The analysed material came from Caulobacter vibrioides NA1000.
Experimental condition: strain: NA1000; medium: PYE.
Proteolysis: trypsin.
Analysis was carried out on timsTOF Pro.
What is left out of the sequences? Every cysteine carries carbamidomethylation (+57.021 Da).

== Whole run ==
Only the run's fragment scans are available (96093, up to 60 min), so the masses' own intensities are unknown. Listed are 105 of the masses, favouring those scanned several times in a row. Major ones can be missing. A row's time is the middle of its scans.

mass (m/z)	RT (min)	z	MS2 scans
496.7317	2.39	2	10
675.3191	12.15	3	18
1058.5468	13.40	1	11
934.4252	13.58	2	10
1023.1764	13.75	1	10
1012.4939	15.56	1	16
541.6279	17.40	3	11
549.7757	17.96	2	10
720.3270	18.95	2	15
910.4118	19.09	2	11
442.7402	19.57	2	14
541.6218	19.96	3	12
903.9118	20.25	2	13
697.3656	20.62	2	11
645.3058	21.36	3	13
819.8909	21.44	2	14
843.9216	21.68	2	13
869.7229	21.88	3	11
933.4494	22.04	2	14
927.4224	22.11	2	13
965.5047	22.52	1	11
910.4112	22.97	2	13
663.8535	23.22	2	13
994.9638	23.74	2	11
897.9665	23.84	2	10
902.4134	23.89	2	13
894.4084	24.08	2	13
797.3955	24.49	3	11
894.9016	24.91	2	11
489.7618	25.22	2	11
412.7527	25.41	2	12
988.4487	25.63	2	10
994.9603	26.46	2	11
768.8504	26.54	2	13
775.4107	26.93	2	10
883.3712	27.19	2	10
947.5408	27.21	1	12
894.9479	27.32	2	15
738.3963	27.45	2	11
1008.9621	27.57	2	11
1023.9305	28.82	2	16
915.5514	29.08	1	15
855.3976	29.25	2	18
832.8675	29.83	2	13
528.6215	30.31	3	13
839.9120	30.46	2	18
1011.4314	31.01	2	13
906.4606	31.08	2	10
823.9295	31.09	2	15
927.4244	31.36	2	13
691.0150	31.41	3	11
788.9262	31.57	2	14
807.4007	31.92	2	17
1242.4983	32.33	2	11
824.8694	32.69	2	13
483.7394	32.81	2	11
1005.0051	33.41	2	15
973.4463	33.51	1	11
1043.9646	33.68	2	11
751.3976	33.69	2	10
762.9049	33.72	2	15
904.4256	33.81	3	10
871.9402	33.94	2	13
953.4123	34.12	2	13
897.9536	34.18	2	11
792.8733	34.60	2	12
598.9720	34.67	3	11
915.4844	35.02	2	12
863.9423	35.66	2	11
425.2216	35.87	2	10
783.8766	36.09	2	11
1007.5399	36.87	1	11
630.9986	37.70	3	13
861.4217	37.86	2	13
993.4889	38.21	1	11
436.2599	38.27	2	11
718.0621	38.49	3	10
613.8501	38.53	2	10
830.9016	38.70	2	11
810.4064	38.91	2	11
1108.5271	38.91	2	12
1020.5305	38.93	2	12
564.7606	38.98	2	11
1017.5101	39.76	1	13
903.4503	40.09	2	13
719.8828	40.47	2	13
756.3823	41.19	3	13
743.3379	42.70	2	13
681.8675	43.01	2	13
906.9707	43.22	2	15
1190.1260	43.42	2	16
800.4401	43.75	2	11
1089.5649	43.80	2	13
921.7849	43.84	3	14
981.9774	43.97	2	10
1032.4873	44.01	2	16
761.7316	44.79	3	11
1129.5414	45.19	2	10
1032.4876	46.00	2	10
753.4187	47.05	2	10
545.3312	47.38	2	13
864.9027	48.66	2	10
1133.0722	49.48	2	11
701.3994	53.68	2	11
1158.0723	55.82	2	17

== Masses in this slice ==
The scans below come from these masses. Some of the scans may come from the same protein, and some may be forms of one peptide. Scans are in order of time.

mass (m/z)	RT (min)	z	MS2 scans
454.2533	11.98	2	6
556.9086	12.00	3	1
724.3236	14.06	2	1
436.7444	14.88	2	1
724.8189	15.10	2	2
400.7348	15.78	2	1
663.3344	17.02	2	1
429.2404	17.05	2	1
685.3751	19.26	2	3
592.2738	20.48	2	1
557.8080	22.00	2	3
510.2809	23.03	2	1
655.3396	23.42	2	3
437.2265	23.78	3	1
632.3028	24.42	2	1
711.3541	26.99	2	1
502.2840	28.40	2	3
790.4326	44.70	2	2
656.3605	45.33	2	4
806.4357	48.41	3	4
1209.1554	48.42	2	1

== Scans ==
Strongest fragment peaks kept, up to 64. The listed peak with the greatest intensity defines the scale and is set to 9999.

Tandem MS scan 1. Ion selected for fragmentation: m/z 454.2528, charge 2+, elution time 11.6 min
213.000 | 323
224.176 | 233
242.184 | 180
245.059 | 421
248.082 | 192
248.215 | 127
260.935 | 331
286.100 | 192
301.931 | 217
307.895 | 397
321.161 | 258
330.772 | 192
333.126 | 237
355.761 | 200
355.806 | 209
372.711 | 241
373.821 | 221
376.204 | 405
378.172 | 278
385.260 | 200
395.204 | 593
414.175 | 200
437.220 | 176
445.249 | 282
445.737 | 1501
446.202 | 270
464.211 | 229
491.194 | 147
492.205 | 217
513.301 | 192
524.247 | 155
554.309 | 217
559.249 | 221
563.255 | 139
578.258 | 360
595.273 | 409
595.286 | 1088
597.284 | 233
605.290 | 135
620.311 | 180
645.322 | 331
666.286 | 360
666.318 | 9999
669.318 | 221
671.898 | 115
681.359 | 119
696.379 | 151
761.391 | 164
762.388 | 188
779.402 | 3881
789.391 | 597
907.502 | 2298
Call: KLAAEGYR - 0.99
Protein: tRNA 2-methylthioadenosine synthase-like protein (CCNA_03798, A0A0H3CEE4)
Annotation:
- 666.318: y6
- 779.402: y7
- 907.502: precursor
- 445.737: precursor-NH3++
- 595.286: y5
- 395.204: y3
- 578.258: y5-NH3
- 445.249: precursor-H2O++
- 378.172: y3-NH3
- 321.161: y2-NH3
- 224.176: b2-H2O
- 513.301: b5
- 762.388: y7-NH3
- 242.184: b2
- 761.391: y7-H2O
- 524.247: y4

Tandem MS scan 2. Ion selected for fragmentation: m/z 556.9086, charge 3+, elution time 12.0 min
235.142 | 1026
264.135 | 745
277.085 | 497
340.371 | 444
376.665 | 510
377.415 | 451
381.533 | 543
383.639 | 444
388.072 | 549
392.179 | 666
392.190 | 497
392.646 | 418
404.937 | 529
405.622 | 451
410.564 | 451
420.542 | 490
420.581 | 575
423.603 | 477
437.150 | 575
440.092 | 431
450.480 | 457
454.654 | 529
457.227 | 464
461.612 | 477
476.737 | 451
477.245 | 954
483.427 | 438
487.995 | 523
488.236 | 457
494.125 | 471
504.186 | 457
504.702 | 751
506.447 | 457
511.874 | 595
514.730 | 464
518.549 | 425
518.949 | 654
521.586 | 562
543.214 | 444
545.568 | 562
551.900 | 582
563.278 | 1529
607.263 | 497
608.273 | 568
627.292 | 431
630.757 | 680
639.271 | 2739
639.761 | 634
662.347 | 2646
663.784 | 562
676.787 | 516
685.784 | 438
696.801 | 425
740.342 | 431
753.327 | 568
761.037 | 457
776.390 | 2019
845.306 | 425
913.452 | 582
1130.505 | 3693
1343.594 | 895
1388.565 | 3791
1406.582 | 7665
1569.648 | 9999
Call: VYEM[Oxidation]CGHNVSETAR - 0.99
Protein: Two-component receiver protein SpdR (spdR, A0A0H3C6B9)
Annotation:
- 1569.648: y13
- 1406.582: y12
- 1388.565: y12-H2O
- 1130.505: y10
- 639.271: y11++
- 662.347: y6
- 776.390: y7
- 563.278: y5
- 235.142: a2
- 630.757: y11-NH3++
- 392.179: b3
- 913.452: y8
- 277.085: int(EM[Oxidation])
- 457.227: y8++
- 504.186: b8++
- 476.737: y9-H2O++

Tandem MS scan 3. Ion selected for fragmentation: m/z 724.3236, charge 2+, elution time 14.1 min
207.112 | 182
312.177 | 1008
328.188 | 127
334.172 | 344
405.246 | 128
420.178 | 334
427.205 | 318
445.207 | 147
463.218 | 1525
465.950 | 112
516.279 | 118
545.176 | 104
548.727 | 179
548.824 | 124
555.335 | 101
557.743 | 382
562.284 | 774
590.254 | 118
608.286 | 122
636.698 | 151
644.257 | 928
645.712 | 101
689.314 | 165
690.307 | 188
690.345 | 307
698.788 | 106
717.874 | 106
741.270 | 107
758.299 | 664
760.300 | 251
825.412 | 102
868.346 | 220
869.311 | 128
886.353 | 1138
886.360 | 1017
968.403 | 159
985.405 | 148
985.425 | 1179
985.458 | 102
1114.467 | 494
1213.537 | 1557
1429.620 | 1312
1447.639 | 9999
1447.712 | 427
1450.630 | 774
Call: AYVEVQNGCDHR - 0.99
Protein: tRNA 2-methylthioadenosine synthase-like protein (CCNA_03798, A0A0H3CEE4)
Annotation:
- 1447.639: precursor
- 1213.537: y10
- 463.218: b4
- 985.425: y8
- 886.360: y7
- 312.177: y2
- 644.257: y5
- 562.284: b5
- 758.299: y6
- 1114.467: y9
- 557.743: y9++
- 334.172: b3
- 427.205: y3
- 690.345: b6
- 868.346: y7-H2O
- 207.112: a2
- 548.727: y9-H2O++
- 968.403: y8-NH3
- 445.207: b4-H2O
- 328.188: int(VEV)
- 741.270: y6-NH3

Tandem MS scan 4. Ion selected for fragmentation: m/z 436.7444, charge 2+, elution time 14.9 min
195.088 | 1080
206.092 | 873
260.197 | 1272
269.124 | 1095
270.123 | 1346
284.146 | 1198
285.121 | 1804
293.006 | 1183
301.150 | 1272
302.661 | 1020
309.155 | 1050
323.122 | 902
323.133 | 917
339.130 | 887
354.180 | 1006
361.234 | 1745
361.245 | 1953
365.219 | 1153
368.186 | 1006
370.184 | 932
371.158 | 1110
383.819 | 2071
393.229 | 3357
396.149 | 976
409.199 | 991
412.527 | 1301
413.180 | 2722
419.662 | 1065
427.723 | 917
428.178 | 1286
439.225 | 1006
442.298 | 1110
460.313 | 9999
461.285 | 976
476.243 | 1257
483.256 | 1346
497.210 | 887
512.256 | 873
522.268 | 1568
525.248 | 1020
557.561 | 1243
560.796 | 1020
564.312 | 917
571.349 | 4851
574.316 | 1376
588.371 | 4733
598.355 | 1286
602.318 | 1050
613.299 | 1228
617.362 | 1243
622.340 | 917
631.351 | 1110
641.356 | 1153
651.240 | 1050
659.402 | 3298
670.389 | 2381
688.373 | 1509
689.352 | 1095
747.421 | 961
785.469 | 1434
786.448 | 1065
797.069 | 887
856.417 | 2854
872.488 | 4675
Call: SGS[Dehydrated]AQVTLK - 0.60; S[Dehydrated]GSAQVTLK - 0.30
Positional isomers that this scan does not fully resolve.
Protein: Periplasmic multidrug efflux lipoprotein (CCNA_00851, A0A0H3C5Q7)
Annotation under the best match:
- 460.313: y4
- 571.349: y5-NH3
- 588.371: y5
- 872.488: precursor
- 393.229: y8++
- 659.402: y6
- 413.180: b5
- 361.245: y3
- 285.121: b4
- 260.197: y2
- 613.299: b7
- 442.298: y4-H2O
- 269.124: int(S[Dehydrated]AQ)
- 396.149: b5-NH3
- 512.256: b6

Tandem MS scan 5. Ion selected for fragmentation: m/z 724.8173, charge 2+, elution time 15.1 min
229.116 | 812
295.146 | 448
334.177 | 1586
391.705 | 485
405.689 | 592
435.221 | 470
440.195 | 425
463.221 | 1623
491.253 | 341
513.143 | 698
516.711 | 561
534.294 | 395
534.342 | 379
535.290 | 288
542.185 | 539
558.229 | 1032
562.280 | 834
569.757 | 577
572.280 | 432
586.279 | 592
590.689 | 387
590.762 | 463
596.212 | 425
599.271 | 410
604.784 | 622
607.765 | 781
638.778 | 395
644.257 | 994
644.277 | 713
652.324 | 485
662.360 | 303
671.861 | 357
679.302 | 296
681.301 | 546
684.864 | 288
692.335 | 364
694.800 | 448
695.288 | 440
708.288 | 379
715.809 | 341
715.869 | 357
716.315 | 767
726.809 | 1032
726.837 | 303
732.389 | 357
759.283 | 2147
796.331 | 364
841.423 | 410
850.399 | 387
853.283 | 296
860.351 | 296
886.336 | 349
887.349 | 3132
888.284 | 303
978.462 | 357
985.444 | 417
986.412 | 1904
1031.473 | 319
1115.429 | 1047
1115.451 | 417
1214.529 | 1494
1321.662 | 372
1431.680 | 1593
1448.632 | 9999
Against scan 3, the neutral mass is about 0.99 Da heavier. Recurring here: scan 3's b3, b4, b5 and y5. Shifted by that mass, divided by the ion's charge: that scan's y6 to 759.283, y7 to 887.349, y8 to 986.412, y9 to 1115.451, y9++ to 558.229.
Call: AYVEVQN[Deamidated]GCDHR - 0.99
Protein: tRNA 2-methylthioadenosine synthase-like protein (CCNA_03798, A0A0H3CEE4)
Annotation:
- 1448.632: precursor
- 887.349: y7
- 759.283: y6
- 986.412: y8
- 463.221: b4
- 334.177: b3
- 1214.529: y10
- 558.229: y9++
- 644.257: y5
- 562.280: b5
- 607.765: y10++
- 716.315: precursor-NH3++
- 435.221: a4
- 295.146: y2-NH3
- 1115.451: y9
- 534.294: a5
- 491.253: int(YVEV)
- 715.809: precursor-H2O++

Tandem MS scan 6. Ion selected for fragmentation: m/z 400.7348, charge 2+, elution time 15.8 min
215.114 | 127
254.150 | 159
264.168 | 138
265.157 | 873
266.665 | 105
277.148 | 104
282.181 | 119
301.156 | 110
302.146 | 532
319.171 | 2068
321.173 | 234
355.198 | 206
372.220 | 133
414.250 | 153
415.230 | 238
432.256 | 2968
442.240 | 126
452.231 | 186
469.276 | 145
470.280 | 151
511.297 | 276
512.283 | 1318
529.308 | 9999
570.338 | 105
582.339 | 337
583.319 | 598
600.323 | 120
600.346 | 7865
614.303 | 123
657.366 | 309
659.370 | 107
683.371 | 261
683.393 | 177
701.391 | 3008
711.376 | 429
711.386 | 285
Call: VTAPISGR - 0.99
Protein: Periplasmic multidrug efflux lipoprotein (CCNA_00851, A0A0H3C5Q7)
Annotation:
- 529.308: y5
- 600.346: y6
- 701.391: y7
- 432.256: y4
- 319.171: y3
- 512.283: y5-NH3
- 265.157: y5++
- 583.319: y6-NH3
- 302.146: y3-NH3
- 582.339: y6-H2O
- 511.297: y5-H2O
- 415.230: y4-NH3
- 355.198: int(PISG)
- 254.150: b3-H2O
- 215.114: y2-NH3
- 282.181: int(API)

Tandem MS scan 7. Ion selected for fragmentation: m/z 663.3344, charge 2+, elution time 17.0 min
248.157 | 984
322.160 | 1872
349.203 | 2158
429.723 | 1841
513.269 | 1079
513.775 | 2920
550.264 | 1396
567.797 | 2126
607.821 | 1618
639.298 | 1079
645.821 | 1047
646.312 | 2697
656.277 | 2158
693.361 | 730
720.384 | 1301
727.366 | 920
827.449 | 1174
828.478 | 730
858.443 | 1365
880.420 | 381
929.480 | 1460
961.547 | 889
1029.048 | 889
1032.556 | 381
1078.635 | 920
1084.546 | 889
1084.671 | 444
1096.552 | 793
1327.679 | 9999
Call: TQAPAHAVLDM[Oxidation]R - 0.90
Protein: Two-component receiver protein SpdR (spdR, A0A0H3C6B9)
Annotation:
- 322.160: y2
- 550.264: y4
- 720.384: y6
- 513.269: y9++
- 1096.552: y10

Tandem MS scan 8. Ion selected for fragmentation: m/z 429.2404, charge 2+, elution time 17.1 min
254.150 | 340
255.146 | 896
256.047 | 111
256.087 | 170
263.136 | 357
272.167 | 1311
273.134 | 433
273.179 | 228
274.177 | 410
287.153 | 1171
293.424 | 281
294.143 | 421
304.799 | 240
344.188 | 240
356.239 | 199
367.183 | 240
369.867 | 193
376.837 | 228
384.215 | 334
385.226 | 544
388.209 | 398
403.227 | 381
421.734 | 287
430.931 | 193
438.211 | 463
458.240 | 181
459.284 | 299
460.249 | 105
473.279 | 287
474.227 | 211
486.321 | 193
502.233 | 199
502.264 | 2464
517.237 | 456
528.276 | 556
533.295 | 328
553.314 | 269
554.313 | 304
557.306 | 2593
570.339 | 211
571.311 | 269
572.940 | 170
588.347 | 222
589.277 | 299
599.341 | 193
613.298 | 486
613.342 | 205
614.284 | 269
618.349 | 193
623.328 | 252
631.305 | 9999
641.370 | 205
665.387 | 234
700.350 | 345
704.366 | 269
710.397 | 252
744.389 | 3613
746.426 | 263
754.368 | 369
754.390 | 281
Call: LLETEPR - 0.98
Protein: tRNA 2-methylthioadenosine synthase-like protein (CCNA_03798, A0A0H3CEE4)
Annotation:
- 631.305: y5
- 744.389: y6
- 502.264: y4
- 272.167: y2
- 255.146: y2-NH3
- 613.298: y5-H2O
- 614.284: y5-NH3

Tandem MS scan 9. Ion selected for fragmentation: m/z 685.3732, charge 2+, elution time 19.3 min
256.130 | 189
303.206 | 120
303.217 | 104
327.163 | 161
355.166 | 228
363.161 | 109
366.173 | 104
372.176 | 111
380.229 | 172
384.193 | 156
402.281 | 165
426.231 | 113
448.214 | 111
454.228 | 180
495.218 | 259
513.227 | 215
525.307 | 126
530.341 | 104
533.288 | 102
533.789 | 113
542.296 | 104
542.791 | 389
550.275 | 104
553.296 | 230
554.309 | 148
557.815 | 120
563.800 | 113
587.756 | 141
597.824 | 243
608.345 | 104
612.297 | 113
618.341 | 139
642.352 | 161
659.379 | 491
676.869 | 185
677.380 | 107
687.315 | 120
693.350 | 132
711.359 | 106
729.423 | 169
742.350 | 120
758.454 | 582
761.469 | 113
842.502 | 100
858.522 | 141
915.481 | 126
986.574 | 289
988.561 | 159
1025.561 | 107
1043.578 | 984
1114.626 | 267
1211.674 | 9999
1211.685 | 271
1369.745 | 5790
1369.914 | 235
Call: SAPAGEVVEQVRK - 0.99
Protein: tRNA 2-methylthioadenosine synthase-like protein (CCNA_03798, A0A0H3CEE4)
Annotation:
- 1211.674: y11
- 1369.745: precursor
- 1043.578: y9
- 758.454: y6
- 659.379: y5
- 986.574: y8
- 1114.626: y10
- 495.218: b6-H2O
- 597.824: y11-NH3++
- 553.296: int(PAGEVV)
- 513.227: b6
- 256.130: b3
- 676.869: precursor-NH3++
- 454.228: int(PAGEV)
- 402.281: y3
- 327.163: b4
- 642.352: y5-NH3
- 384.193: b5
- 693.350: b8-H2O
- 557.815: y10++
- 612.297: b7
- 1025.561: y9-H2O
- 711.359: b8
- 303.217: y2
- 366.173: b5-H2O
- 530.341: y4

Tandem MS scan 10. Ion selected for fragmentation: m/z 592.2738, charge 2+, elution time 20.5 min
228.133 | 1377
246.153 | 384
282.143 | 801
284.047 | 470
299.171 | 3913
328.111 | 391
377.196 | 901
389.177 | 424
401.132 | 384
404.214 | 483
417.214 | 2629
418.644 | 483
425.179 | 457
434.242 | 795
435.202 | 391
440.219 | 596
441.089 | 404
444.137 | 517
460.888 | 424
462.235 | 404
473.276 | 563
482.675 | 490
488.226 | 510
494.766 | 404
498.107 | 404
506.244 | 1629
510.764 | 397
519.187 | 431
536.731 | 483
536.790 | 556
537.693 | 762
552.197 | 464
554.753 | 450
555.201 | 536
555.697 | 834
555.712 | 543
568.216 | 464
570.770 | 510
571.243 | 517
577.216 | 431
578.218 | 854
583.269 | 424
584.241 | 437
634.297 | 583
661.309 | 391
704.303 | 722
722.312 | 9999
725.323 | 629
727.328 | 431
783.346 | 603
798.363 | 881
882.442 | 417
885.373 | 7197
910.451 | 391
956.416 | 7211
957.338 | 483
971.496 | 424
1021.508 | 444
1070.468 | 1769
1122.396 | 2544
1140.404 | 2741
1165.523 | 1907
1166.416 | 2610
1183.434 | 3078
Call: LNAYESEAMR - 0.99
Protein: tRNA 2-methylthioadenosine synthase-like protein (CCNA_03798, A0A0H3CEE4)
Annotation:
- 722.312: y6
- 956.416: y8
- 885.373: y7
- 299.171: b3
- 1070.468: y9
- 506.244: y4
- 228.133: b2
- 377.196: y3
- 282.143: b3-NH3
- 434.242: a4
- 704.303: y6-H2O
- 488.226: y4-H2O
- 583.269: precursor-H2O++
- 462.235: b4

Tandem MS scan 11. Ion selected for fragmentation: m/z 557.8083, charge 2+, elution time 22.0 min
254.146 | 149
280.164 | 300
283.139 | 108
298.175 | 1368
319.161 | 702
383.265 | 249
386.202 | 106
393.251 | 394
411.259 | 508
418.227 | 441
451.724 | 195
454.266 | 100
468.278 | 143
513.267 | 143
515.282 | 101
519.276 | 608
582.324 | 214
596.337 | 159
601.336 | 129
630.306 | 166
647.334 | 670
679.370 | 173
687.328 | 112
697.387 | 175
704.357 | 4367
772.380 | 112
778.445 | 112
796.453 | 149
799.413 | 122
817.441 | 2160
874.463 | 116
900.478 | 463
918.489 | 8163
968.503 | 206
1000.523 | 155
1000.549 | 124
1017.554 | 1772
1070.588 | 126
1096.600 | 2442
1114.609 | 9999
Call: PVTLGQTVGDK - 0.99
Protein: Periplasmic multidrug efflux lipoprotein (CCNA_00851, A0A0H3C5Q7)
Annotation:
- 1114.609: precursor
- 918.489: y9
- 704.357: y7
- 817.441: y8
- 1017.554: y10
- 298.175: b3
- 319.161: y3
- 647.334: y6
- 519.276: y5
- 411.259: b4
- 900.478: y9-H2O
- 418.227: y4
- 393.251: b4-H2O
- 280.164: b3-H2O
- 383.265: a4
- 968.503: b10
- 697.387: b7
- 679.370: b7-H2O
- 630.306: y6-NH3
- 596.337: b6
- 1000.523: y10-NH3
- 796.453: b8
- 468.278: b5
- 687.328: y7-NH3
- 778.445: b8-H2O
- 386.202: int(GQTV)

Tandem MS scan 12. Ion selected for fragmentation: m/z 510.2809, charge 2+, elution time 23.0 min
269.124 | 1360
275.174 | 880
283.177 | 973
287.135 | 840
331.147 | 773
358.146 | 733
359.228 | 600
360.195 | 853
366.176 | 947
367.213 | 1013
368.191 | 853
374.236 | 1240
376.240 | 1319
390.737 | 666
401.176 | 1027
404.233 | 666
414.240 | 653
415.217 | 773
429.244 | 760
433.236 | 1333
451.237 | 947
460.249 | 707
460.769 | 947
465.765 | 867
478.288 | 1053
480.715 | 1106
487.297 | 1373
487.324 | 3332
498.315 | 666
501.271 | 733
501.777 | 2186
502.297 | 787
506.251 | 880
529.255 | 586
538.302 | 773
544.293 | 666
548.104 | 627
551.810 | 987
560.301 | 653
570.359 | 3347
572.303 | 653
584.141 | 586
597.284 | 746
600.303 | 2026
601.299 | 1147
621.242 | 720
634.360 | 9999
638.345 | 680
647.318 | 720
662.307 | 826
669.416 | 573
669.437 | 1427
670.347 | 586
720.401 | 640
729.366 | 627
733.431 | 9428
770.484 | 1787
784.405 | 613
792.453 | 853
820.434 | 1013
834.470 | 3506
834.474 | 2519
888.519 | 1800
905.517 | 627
Call: GGATVM[Oxidation]LVGAK - 0.99
Protein: Periplasmic multidrug efflux lipoprotein (CCNA_00851, A0A0H3C5Q7)
Annotation:
- 634.360: y6
- 733.431: y7
- 570.359: y6-CH4SO
- 487.324: y5
- 834.474: y8
- 501.777: precursor-NH3++
- 269.124: b4-H2O
- 374.236: y4
- 367.213: y7++
- 275.174: y3
- 360.195: int(VM[Oxidation]L)
- 368.191: b5-H2O
- 287.135: b4
- 501.271: precursor-H2O++
- 905.517: y9
- 784.405: b9-H2O

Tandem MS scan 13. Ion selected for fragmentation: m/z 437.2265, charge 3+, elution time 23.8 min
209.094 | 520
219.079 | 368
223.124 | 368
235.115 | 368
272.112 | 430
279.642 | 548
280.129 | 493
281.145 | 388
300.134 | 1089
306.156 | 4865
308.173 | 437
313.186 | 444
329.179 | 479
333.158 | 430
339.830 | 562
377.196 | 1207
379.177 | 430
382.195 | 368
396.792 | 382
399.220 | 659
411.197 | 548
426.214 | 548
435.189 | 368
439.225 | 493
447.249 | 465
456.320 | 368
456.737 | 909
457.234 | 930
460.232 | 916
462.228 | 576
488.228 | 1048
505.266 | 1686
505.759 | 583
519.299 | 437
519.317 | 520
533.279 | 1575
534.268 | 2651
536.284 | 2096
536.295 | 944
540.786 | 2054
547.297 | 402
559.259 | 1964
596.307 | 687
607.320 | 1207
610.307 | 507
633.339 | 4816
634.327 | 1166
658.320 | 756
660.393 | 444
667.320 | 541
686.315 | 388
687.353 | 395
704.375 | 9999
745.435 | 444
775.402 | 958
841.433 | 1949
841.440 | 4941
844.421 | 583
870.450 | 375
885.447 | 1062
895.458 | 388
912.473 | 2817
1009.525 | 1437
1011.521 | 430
Relative to scan 7, the neutral mass is about 16.00 Da lighter. Shifted by that mass, divided by the ion's charge: that scan's y2 to 306.156, y4 to 534.268, y6 to 704.375, y9++ to 505.266.
Call: TQAPAHAVLDMR - 0.99
Protein: Two-component receiver protein SpdR (spdR, A0A0H3C6B9)
Annotation:
- 704.375: y6
- 306.156: y2
- 633.339: y5
- 912.473: y8
- 534.268: y4
- 540.786: y10++
- 841.433: y7
- 505.266: y9++
- 1009.525: y9
- 456.737: y8++
- 596.307: y11-NH3++
- 399.220: int(AVLD)
- 308.173: int(HAV)
- 687.353: y6-NH3

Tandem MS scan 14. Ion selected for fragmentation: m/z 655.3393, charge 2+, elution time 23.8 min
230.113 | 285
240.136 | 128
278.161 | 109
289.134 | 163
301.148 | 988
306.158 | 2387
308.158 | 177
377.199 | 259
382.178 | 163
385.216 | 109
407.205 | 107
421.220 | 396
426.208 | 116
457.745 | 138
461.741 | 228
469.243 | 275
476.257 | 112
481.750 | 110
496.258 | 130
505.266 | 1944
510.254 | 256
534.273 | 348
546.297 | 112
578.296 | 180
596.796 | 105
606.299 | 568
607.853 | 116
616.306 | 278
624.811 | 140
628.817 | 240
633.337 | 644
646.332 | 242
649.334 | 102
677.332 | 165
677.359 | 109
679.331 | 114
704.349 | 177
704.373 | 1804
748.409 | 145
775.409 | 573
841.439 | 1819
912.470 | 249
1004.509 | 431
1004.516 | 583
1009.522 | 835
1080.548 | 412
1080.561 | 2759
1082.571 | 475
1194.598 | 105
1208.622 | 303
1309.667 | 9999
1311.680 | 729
Same neutral mass as scan 13, at another charge and at about the same time. Recurring here: scan 13's y2, y4, y5, y6, y7, y8, y9 and y9++.
Call: TQAPAHAVLDMR - 0.99
Protein: Two-component receiver protein SpdR (spdR, A0A0H3C6B9)
Annotation:
- 1309.667: precursor
- 1080.561: y10
- 306.158: y2
- 505.266: y9++
- 841.439: y7
- 704.373: y6
- 301.148: b3
- 1009.522: y9
- 633.337: y5
- 1004.516: b10
- 606.299: b6
- 421.220: y7++
- 534.273: y4
- 1208.622: y11
- 230.113: b2
- 616.306: y5-NH3
- 469.243: b5
- 912.470: y8
- 646.332: precursor-H2O++
- 677.332: b7
- 289.134: y2-NH3
- 496.258: y9-H2O++
- 240.136: int(APA)

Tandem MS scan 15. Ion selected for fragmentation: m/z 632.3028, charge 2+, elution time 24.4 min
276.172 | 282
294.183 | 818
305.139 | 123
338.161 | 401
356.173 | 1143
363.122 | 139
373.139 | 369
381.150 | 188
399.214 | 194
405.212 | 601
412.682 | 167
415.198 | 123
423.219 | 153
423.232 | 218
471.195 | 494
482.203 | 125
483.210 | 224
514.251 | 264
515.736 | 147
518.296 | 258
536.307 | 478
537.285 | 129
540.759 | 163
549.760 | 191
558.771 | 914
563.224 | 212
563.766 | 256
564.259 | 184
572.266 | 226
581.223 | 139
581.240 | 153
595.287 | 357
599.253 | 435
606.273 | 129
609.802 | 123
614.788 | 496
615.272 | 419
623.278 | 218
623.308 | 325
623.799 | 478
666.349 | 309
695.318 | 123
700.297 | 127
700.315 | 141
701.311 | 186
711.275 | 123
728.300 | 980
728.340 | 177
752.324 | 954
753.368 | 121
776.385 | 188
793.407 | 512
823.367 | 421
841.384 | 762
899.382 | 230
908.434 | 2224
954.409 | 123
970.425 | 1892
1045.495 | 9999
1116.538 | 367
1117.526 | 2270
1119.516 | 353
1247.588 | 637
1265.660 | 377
Call: FAHDQELEFK - 0.99
Protein: DUF1476 domain-containing protein (CCNA_02575, A0A0H3CAW0)
Annotation:
- 1045.495: y8
- 908.434: y7
- 970.425: b8
- 356.173: b3
- 728.300: b6
- 558.771: y9++
- 294.183: y2
- 841.384: b7
- 405.212: y3-H2O
- 793.407: y6
- 471.195: b4
- 536.307: y4
- 623.799: precursor-NH3++
- 599.253: b5
- 823.367: b7-H2O
- 338.161: b3-H2O
- 1116.538: y9
- 623.308: precursor-H2O++
- 276.172: y2-H2O
- 514.251: y8-H2O++
- 518.296: y4-H2O
- 549.760: y9-H2O++
- 381.150: int(HDQ)
- 776.385: y6-NH3
- 412.682: b7-NH3++
- 423.219: y3
- 581.240: b5-H2O
- 711.275: b6-NH3

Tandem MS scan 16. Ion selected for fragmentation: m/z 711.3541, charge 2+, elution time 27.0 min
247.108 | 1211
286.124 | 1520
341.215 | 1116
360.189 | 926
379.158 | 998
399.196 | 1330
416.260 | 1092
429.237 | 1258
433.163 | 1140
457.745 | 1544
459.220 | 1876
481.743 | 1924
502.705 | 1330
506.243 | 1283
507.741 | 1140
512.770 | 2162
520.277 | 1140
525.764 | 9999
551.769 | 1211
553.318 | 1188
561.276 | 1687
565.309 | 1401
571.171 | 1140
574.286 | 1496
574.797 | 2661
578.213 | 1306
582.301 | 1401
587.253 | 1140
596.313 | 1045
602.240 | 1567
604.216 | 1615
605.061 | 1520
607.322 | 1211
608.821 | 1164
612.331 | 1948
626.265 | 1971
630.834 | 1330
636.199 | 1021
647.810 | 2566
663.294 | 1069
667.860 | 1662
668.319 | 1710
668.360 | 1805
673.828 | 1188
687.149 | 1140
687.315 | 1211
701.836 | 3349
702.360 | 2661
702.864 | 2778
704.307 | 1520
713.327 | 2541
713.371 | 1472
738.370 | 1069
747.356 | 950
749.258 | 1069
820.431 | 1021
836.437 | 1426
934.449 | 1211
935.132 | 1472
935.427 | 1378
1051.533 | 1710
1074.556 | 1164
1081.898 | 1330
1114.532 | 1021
Call: GAGVSTTEGEVRMK - 0.35; other - 0.65
Protein: DUF1476 domain-containing protein (CCNA_02575, A0A0H3CAW0), if the peptide is right
Annotation:
- 525.764: y9++
- 702.864: precursor-H2O++ iso1
- 702.360: precursor-H2O++
- 574.286: b7
- 673.828: y13-H2O++

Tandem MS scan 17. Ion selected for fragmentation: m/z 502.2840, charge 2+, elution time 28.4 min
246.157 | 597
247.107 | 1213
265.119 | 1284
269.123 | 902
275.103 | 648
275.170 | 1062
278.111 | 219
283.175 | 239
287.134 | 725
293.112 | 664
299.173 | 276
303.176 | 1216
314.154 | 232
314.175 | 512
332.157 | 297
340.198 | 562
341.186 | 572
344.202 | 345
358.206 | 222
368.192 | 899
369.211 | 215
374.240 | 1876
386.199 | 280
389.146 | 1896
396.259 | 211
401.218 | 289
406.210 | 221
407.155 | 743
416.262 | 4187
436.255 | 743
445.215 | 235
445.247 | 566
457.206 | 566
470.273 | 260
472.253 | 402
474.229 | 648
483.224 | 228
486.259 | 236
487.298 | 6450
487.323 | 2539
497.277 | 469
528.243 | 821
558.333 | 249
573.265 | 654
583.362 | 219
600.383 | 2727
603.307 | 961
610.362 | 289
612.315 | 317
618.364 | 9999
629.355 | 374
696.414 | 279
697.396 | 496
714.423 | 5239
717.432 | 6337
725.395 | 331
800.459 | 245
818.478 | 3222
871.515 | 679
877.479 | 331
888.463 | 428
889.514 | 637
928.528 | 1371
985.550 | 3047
Against scan 12, this peptide measures about 15.99 Da lighter. Shared peaks include that scan's b4, y3, y4 and y5. Moved by the same mass: that scan's y6 to 618.364, y7 to 717.432, y8 to 818.478, y9 to 889.514.
Call: GGATVMLVGAK - 0.99
Protein: Periplasmic multidrug efflux lipoprotein (CCNA_00851, A0A0H3C5Q7)
Annotation:
- 618.364: y6
- 717.432: y7
- 818.478: y8
- 487.323: y5
- 374.240: y4
- 928.528: y10-H2O
- 275.170: y3
- 269.123: b4-H2O
- 368.192: b5-H2O
- 436.255: y9-H2O++
- 287.134: b4
- 889.514: y9
- 445.247: int(TVML)
- 612.315: b7-H2O
- 401.218: int(MLVG)
- 386.199: b5
- 358.206: a5

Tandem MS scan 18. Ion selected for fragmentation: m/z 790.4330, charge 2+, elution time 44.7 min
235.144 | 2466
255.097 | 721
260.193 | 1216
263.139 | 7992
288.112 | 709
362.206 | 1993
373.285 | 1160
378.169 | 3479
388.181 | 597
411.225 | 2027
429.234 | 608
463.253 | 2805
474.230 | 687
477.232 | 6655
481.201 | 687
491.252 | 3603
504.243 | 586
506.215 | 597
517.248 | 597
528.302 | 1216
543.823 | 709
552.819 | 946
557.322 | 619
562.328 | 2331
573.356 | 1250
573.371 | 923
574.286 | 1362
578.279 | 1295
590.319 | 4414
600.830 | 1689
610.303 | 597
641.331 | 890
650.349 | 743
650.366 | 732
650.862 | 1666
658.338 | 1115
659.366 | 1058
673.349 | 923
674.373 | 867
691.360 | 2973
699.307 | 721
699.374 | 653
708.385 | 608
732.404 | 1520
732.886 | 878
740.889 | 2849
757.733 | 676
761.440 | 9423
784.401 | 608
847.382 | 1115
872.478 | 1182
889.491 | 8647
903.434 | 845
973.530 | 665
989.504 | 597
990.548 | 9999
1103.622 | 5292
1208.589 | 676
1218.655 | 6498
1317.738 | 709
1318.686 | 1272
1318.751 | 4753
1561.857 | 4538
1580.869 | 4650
Call: VYVDLTQTSAELLK - 0.99
Protein: Periplasmic multidrug efflux lipoprotein (CCNA_00851, A0A0H3C5Q7)
Annotation:
- 990.548: y9
- 761.440: y7
- 889.491: y8
- 263.139: b2
- 477.232: b4
- 1218.655: y11
- 1103.622: y10
- 590.319: b5
- 491.252: int(YVDL)
- 691.360: b6
- 740.889: y13++
- 235.144: a2
- 362.206: b3
- 600.830: y11-H2O++
- 650.862: y12-NH3++
- 573.356: y5
- 260.193: y2
- 872.478: y8-NH3
- 373.285: y3
- 659.366: y12++
- 673.349: b6-H2O
- 903.434: b8-NH3
- 650.366: y12-H2O++
- 1317.738: y12
- 973.530: y9-NH3
- 429.234: int(VDLT)
- 388.181: int(QTSA)
- 989.504: b9-H2O

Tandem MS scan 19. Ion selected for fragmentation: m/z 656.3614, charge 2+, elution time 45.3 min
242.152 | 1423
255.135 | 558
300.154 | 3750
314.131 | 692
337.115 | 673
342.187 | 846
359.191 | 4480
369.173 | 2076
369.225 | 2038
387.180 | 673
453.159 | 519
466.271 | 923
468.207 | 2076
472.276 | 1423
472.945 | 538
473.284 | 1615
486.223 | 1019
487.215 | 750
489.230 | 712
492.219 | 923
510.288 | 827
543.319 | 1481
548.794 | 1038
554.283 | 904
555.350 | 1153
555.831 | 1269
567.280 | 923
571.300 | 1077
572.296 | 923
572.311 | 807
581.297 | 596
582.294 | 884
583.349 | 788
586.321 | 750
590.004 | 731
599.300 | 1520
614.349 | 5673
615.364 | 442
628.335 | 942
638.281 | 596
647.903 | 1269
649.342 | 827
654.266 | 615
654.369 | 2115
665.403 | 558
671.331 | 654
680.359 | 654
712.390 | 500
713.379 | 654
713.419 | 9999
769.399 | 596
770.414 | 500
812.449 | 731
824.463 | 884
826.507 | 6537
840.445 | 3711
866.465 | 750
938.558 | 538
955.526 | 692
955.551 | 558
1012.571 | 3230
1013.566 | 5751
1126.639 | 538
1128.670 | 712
Call: ADIGELVAALPDK - 0.99
Protein: Two-component receiver protein SpdR (spdR, A0A0H3C6B9)
Annotation:
- 713.419: y7
- 826.507: y8
- 614.349: y6
- 359.191: y3
- 300.154: b3
- 840.445: b9
- 1012.571: y10
- 468.207: b5-H2O
- 599.300: b6
- 543.319: y5
- 472.276: y4
- 486.223: b5
- 812.449: a9
- 680.359: b7-H2O
- 581.297: b6-H2O
- 769.399: b8
- 955.551: y9

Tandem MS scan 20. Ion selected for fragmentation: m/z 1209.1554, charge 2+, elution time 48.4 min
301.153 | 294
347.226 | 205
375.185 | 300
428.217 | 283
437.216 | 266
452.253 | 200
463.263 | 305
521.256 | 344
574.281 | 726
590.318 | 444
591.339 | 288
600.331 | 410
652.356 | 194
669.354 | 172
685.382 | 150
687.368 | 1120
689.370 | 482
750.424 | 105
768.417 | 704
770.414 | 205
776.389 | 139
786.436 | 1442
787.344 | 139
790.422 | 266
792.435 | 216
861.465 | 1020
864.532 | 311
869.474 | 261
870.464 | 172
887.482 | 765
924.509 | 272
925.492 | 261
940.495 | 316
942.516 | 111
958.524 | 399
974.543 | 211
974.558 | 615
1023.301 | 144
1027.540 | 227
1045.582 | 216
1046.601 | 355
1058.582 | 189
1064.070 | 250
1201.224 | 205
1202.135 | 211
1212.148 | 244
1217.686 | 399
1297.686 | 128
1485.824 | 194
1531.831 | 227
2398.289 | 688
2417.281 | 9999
Call: SSVTAGALVTANQATALATVQDLSK - 0.99
Protein: Periplasmic multidrug efflux lipoprotein (CCNA_00851, A0A0H3C5Q7)
Annotation:
- 2417.281: precursor
- 786.436: b9
- 687.368: b8
- 861.465: y8
- 887.482: b10
- 574.281: b7
- 768.417: b9-H2O
- 974.558: y9
- 689.370: y6
- 590.318: y5
- 600.331: y12-H2O++
- 958.524: b11
- 1217.686: y12
- 940.495: b11-H2O
- 375.185: b4
- 301.153: int(QAT)
- 428.217: b5-H2O
- 790.422: y7
- 869.474: b10-H2O
- 1064.070: y22-NH3++
- 1045.582: y10
- 347.226: y3
- 669.354: b8-H2O

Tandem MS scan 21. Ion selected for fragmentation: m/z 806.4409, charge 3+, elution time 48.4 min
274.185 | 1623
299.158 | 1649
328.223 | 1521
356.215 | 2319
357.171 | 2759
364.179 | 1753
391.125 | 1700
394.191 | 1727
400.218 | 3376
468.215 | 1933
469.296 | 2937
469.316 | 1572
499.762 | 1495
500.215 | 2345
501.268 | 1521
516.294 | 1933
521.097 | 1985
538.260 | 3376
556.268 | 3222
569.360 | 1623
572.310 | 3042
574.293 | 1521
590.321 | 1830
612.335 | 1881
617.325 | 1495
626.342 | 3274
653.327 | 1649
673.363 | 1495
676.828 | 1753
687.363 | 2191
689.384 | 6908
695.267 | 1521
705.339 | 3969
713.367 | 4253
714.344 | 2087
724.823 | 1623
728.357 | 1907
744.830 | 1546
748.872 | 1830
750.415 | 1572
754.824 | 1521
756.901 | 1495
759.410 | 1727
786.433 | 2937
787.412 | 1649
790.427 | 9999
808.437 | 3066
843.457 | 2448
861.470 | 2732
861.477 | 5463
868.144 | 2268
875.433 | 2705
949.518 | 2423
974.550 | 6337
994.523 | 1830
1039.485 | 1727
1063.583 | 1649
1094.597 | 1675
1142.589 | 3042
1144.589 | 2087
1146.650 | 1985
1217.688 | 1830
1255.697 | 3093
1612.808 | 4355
Same neutral mass as scan 20, at another charge and at about the same time. Shared peaks include scan 20's b8, b9, y5, y6, y7, y8, y9 and y12.
Call: SSVTAGALVTANQATALATVQDLSK - 0.90
Protein: Periplasmic multidrug efflux lipoprotein (CCNA_00851, A0A0H3C5Q7)
Annotation:
- 790.427: y7
- 689.384: y6
- 974.550: y9
- 400.218: int(ATVQ)
- 556.268: b7-H2O
- 572.310: y5-H2O
- 786.433: b9
- 357.171: b4-H2O
- 861.470: y8
- 843.457: y8-H2O
- 949.518: y19-NH3++
- 687.363: b8
- 1146.650: y11
- 590.321: y5
- 1217.688: y12
- 1063.583: y22-H2O++
- 574.293: b7
- 673.363: y13++
- 756.901: y15-H2O++

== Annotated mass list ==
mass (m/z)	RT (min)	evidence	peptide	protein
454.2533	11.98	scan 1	KLAAEGYR	tRNA 2-methylthioadenosine synthase-like protein (A0A0H3CEE4)
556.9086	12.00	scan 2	VYEM[Oxidation]CGHNVSETAR	spdR
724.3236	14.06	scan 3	AYVEVQNGCDHR	tRNA 2-methylthioadenosine synthase-like protein (A0A0H3CEE4)
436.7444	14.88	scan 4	SGS[Dehydrated]AQVTLK (site uncertain)	Periplasmic multidrug efflux lipoprotein (A0A0H3C5Q7)
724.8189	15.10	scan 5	AYVEVQN[Deamidated]GCDHR	tRNA 2-methylthioadenosine synthase-like protein (A0A0H3CEE4)
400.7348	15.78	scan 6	VTAPISGR	Periplasmic multidrug efflux lipoprotein (A0A0H3C5Q7)
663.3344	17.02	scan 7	TQAPAHAVLDM[Oxidation]R	spdR
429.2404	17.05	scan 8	LLETEPR	tRNA 2-methylthioadenosine synthase-like protein (A0A0H3CEE4)
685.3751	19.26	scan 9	SAPAGEVVEQVRK	tRNA 2-methylthioadenosine synthase-like protein (A0A0H3CEE4)
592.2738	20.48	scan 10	LNAYESEAMR	tRNA 2-methylthioadenosine synthase-like protein (A0A0H3CEE4)
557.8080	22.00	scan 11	PVTLGQTVGDK	Periplasmic multidrug efflux lipoprotein (A0A0H3C5Q7)
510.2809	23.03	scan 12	GGATVM[Oxidation]LVGAK	Periplasmic multidrug efflux lipoprotein (A0A0H3C5Q7)
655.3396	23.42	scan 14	TQAPAHAVLDMR	spdR
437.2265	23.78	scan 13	TQAPAHAVLDMR	spdR
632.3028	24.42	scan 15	FAHDQELEFK	DUF1476 domain-containing protein (A0A0H3CAW0)
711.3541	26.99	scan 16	GAGVSTTEGEVRMK (only a guess)	DUF1476 domain-containing protein (A0A0H3CAW0), if the peptide is right
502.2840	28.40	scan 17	GGATVMLVGAK	Periplasmic multidrug efflux lipoprotein (A0A0H3C5Q7)
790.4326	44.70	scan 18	VYVDLTQTSAELLK	Periplasmic multidrug efflux lipoprotein (A0A0H3C5Q7)
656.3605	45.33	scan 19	ADIGELVAALPDK	spdR
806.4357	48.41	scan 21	SSVTAGALVTANQATALATVQDLSK	Periplasmic multidrug efflux lipoprotein (A0A0H3C5Q7)
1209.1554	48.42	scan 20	SSVTAGALVTANQATALATVQDLSK	Periplasmic multidrug efflux lipoprotein (A0A0H3C5Q7)

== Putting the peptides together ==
- Scans 1, 3, 5, 8, 9 and 10: 5 peptides of tRNA 2-methylthioadenosine synthase-like protein (CCNA_03798, A0A0H3CEE4). These scans cover residues 42-51, 161-172, 187-206 and 262-268 of its 443 residues.
- Scans 2, 7, 13, 14 and 19: 3 peptides of Two-component receiver protein SpdR (spdR, A0A0H3C6B9). These scans cover residues 2-14, 55-66 and 153-166 of its 185 residues.
- Scans 4, 6, 11, 12, 17, 18, 20 and 21: 6 peptides of Periplasmic multidrug efflux lipoprotein (CCNA_00851, A0A0H3C5Q7). These scans cover residues 178-185, 189-227, 240-248, 320-330 and 336-346 of its 388 residues.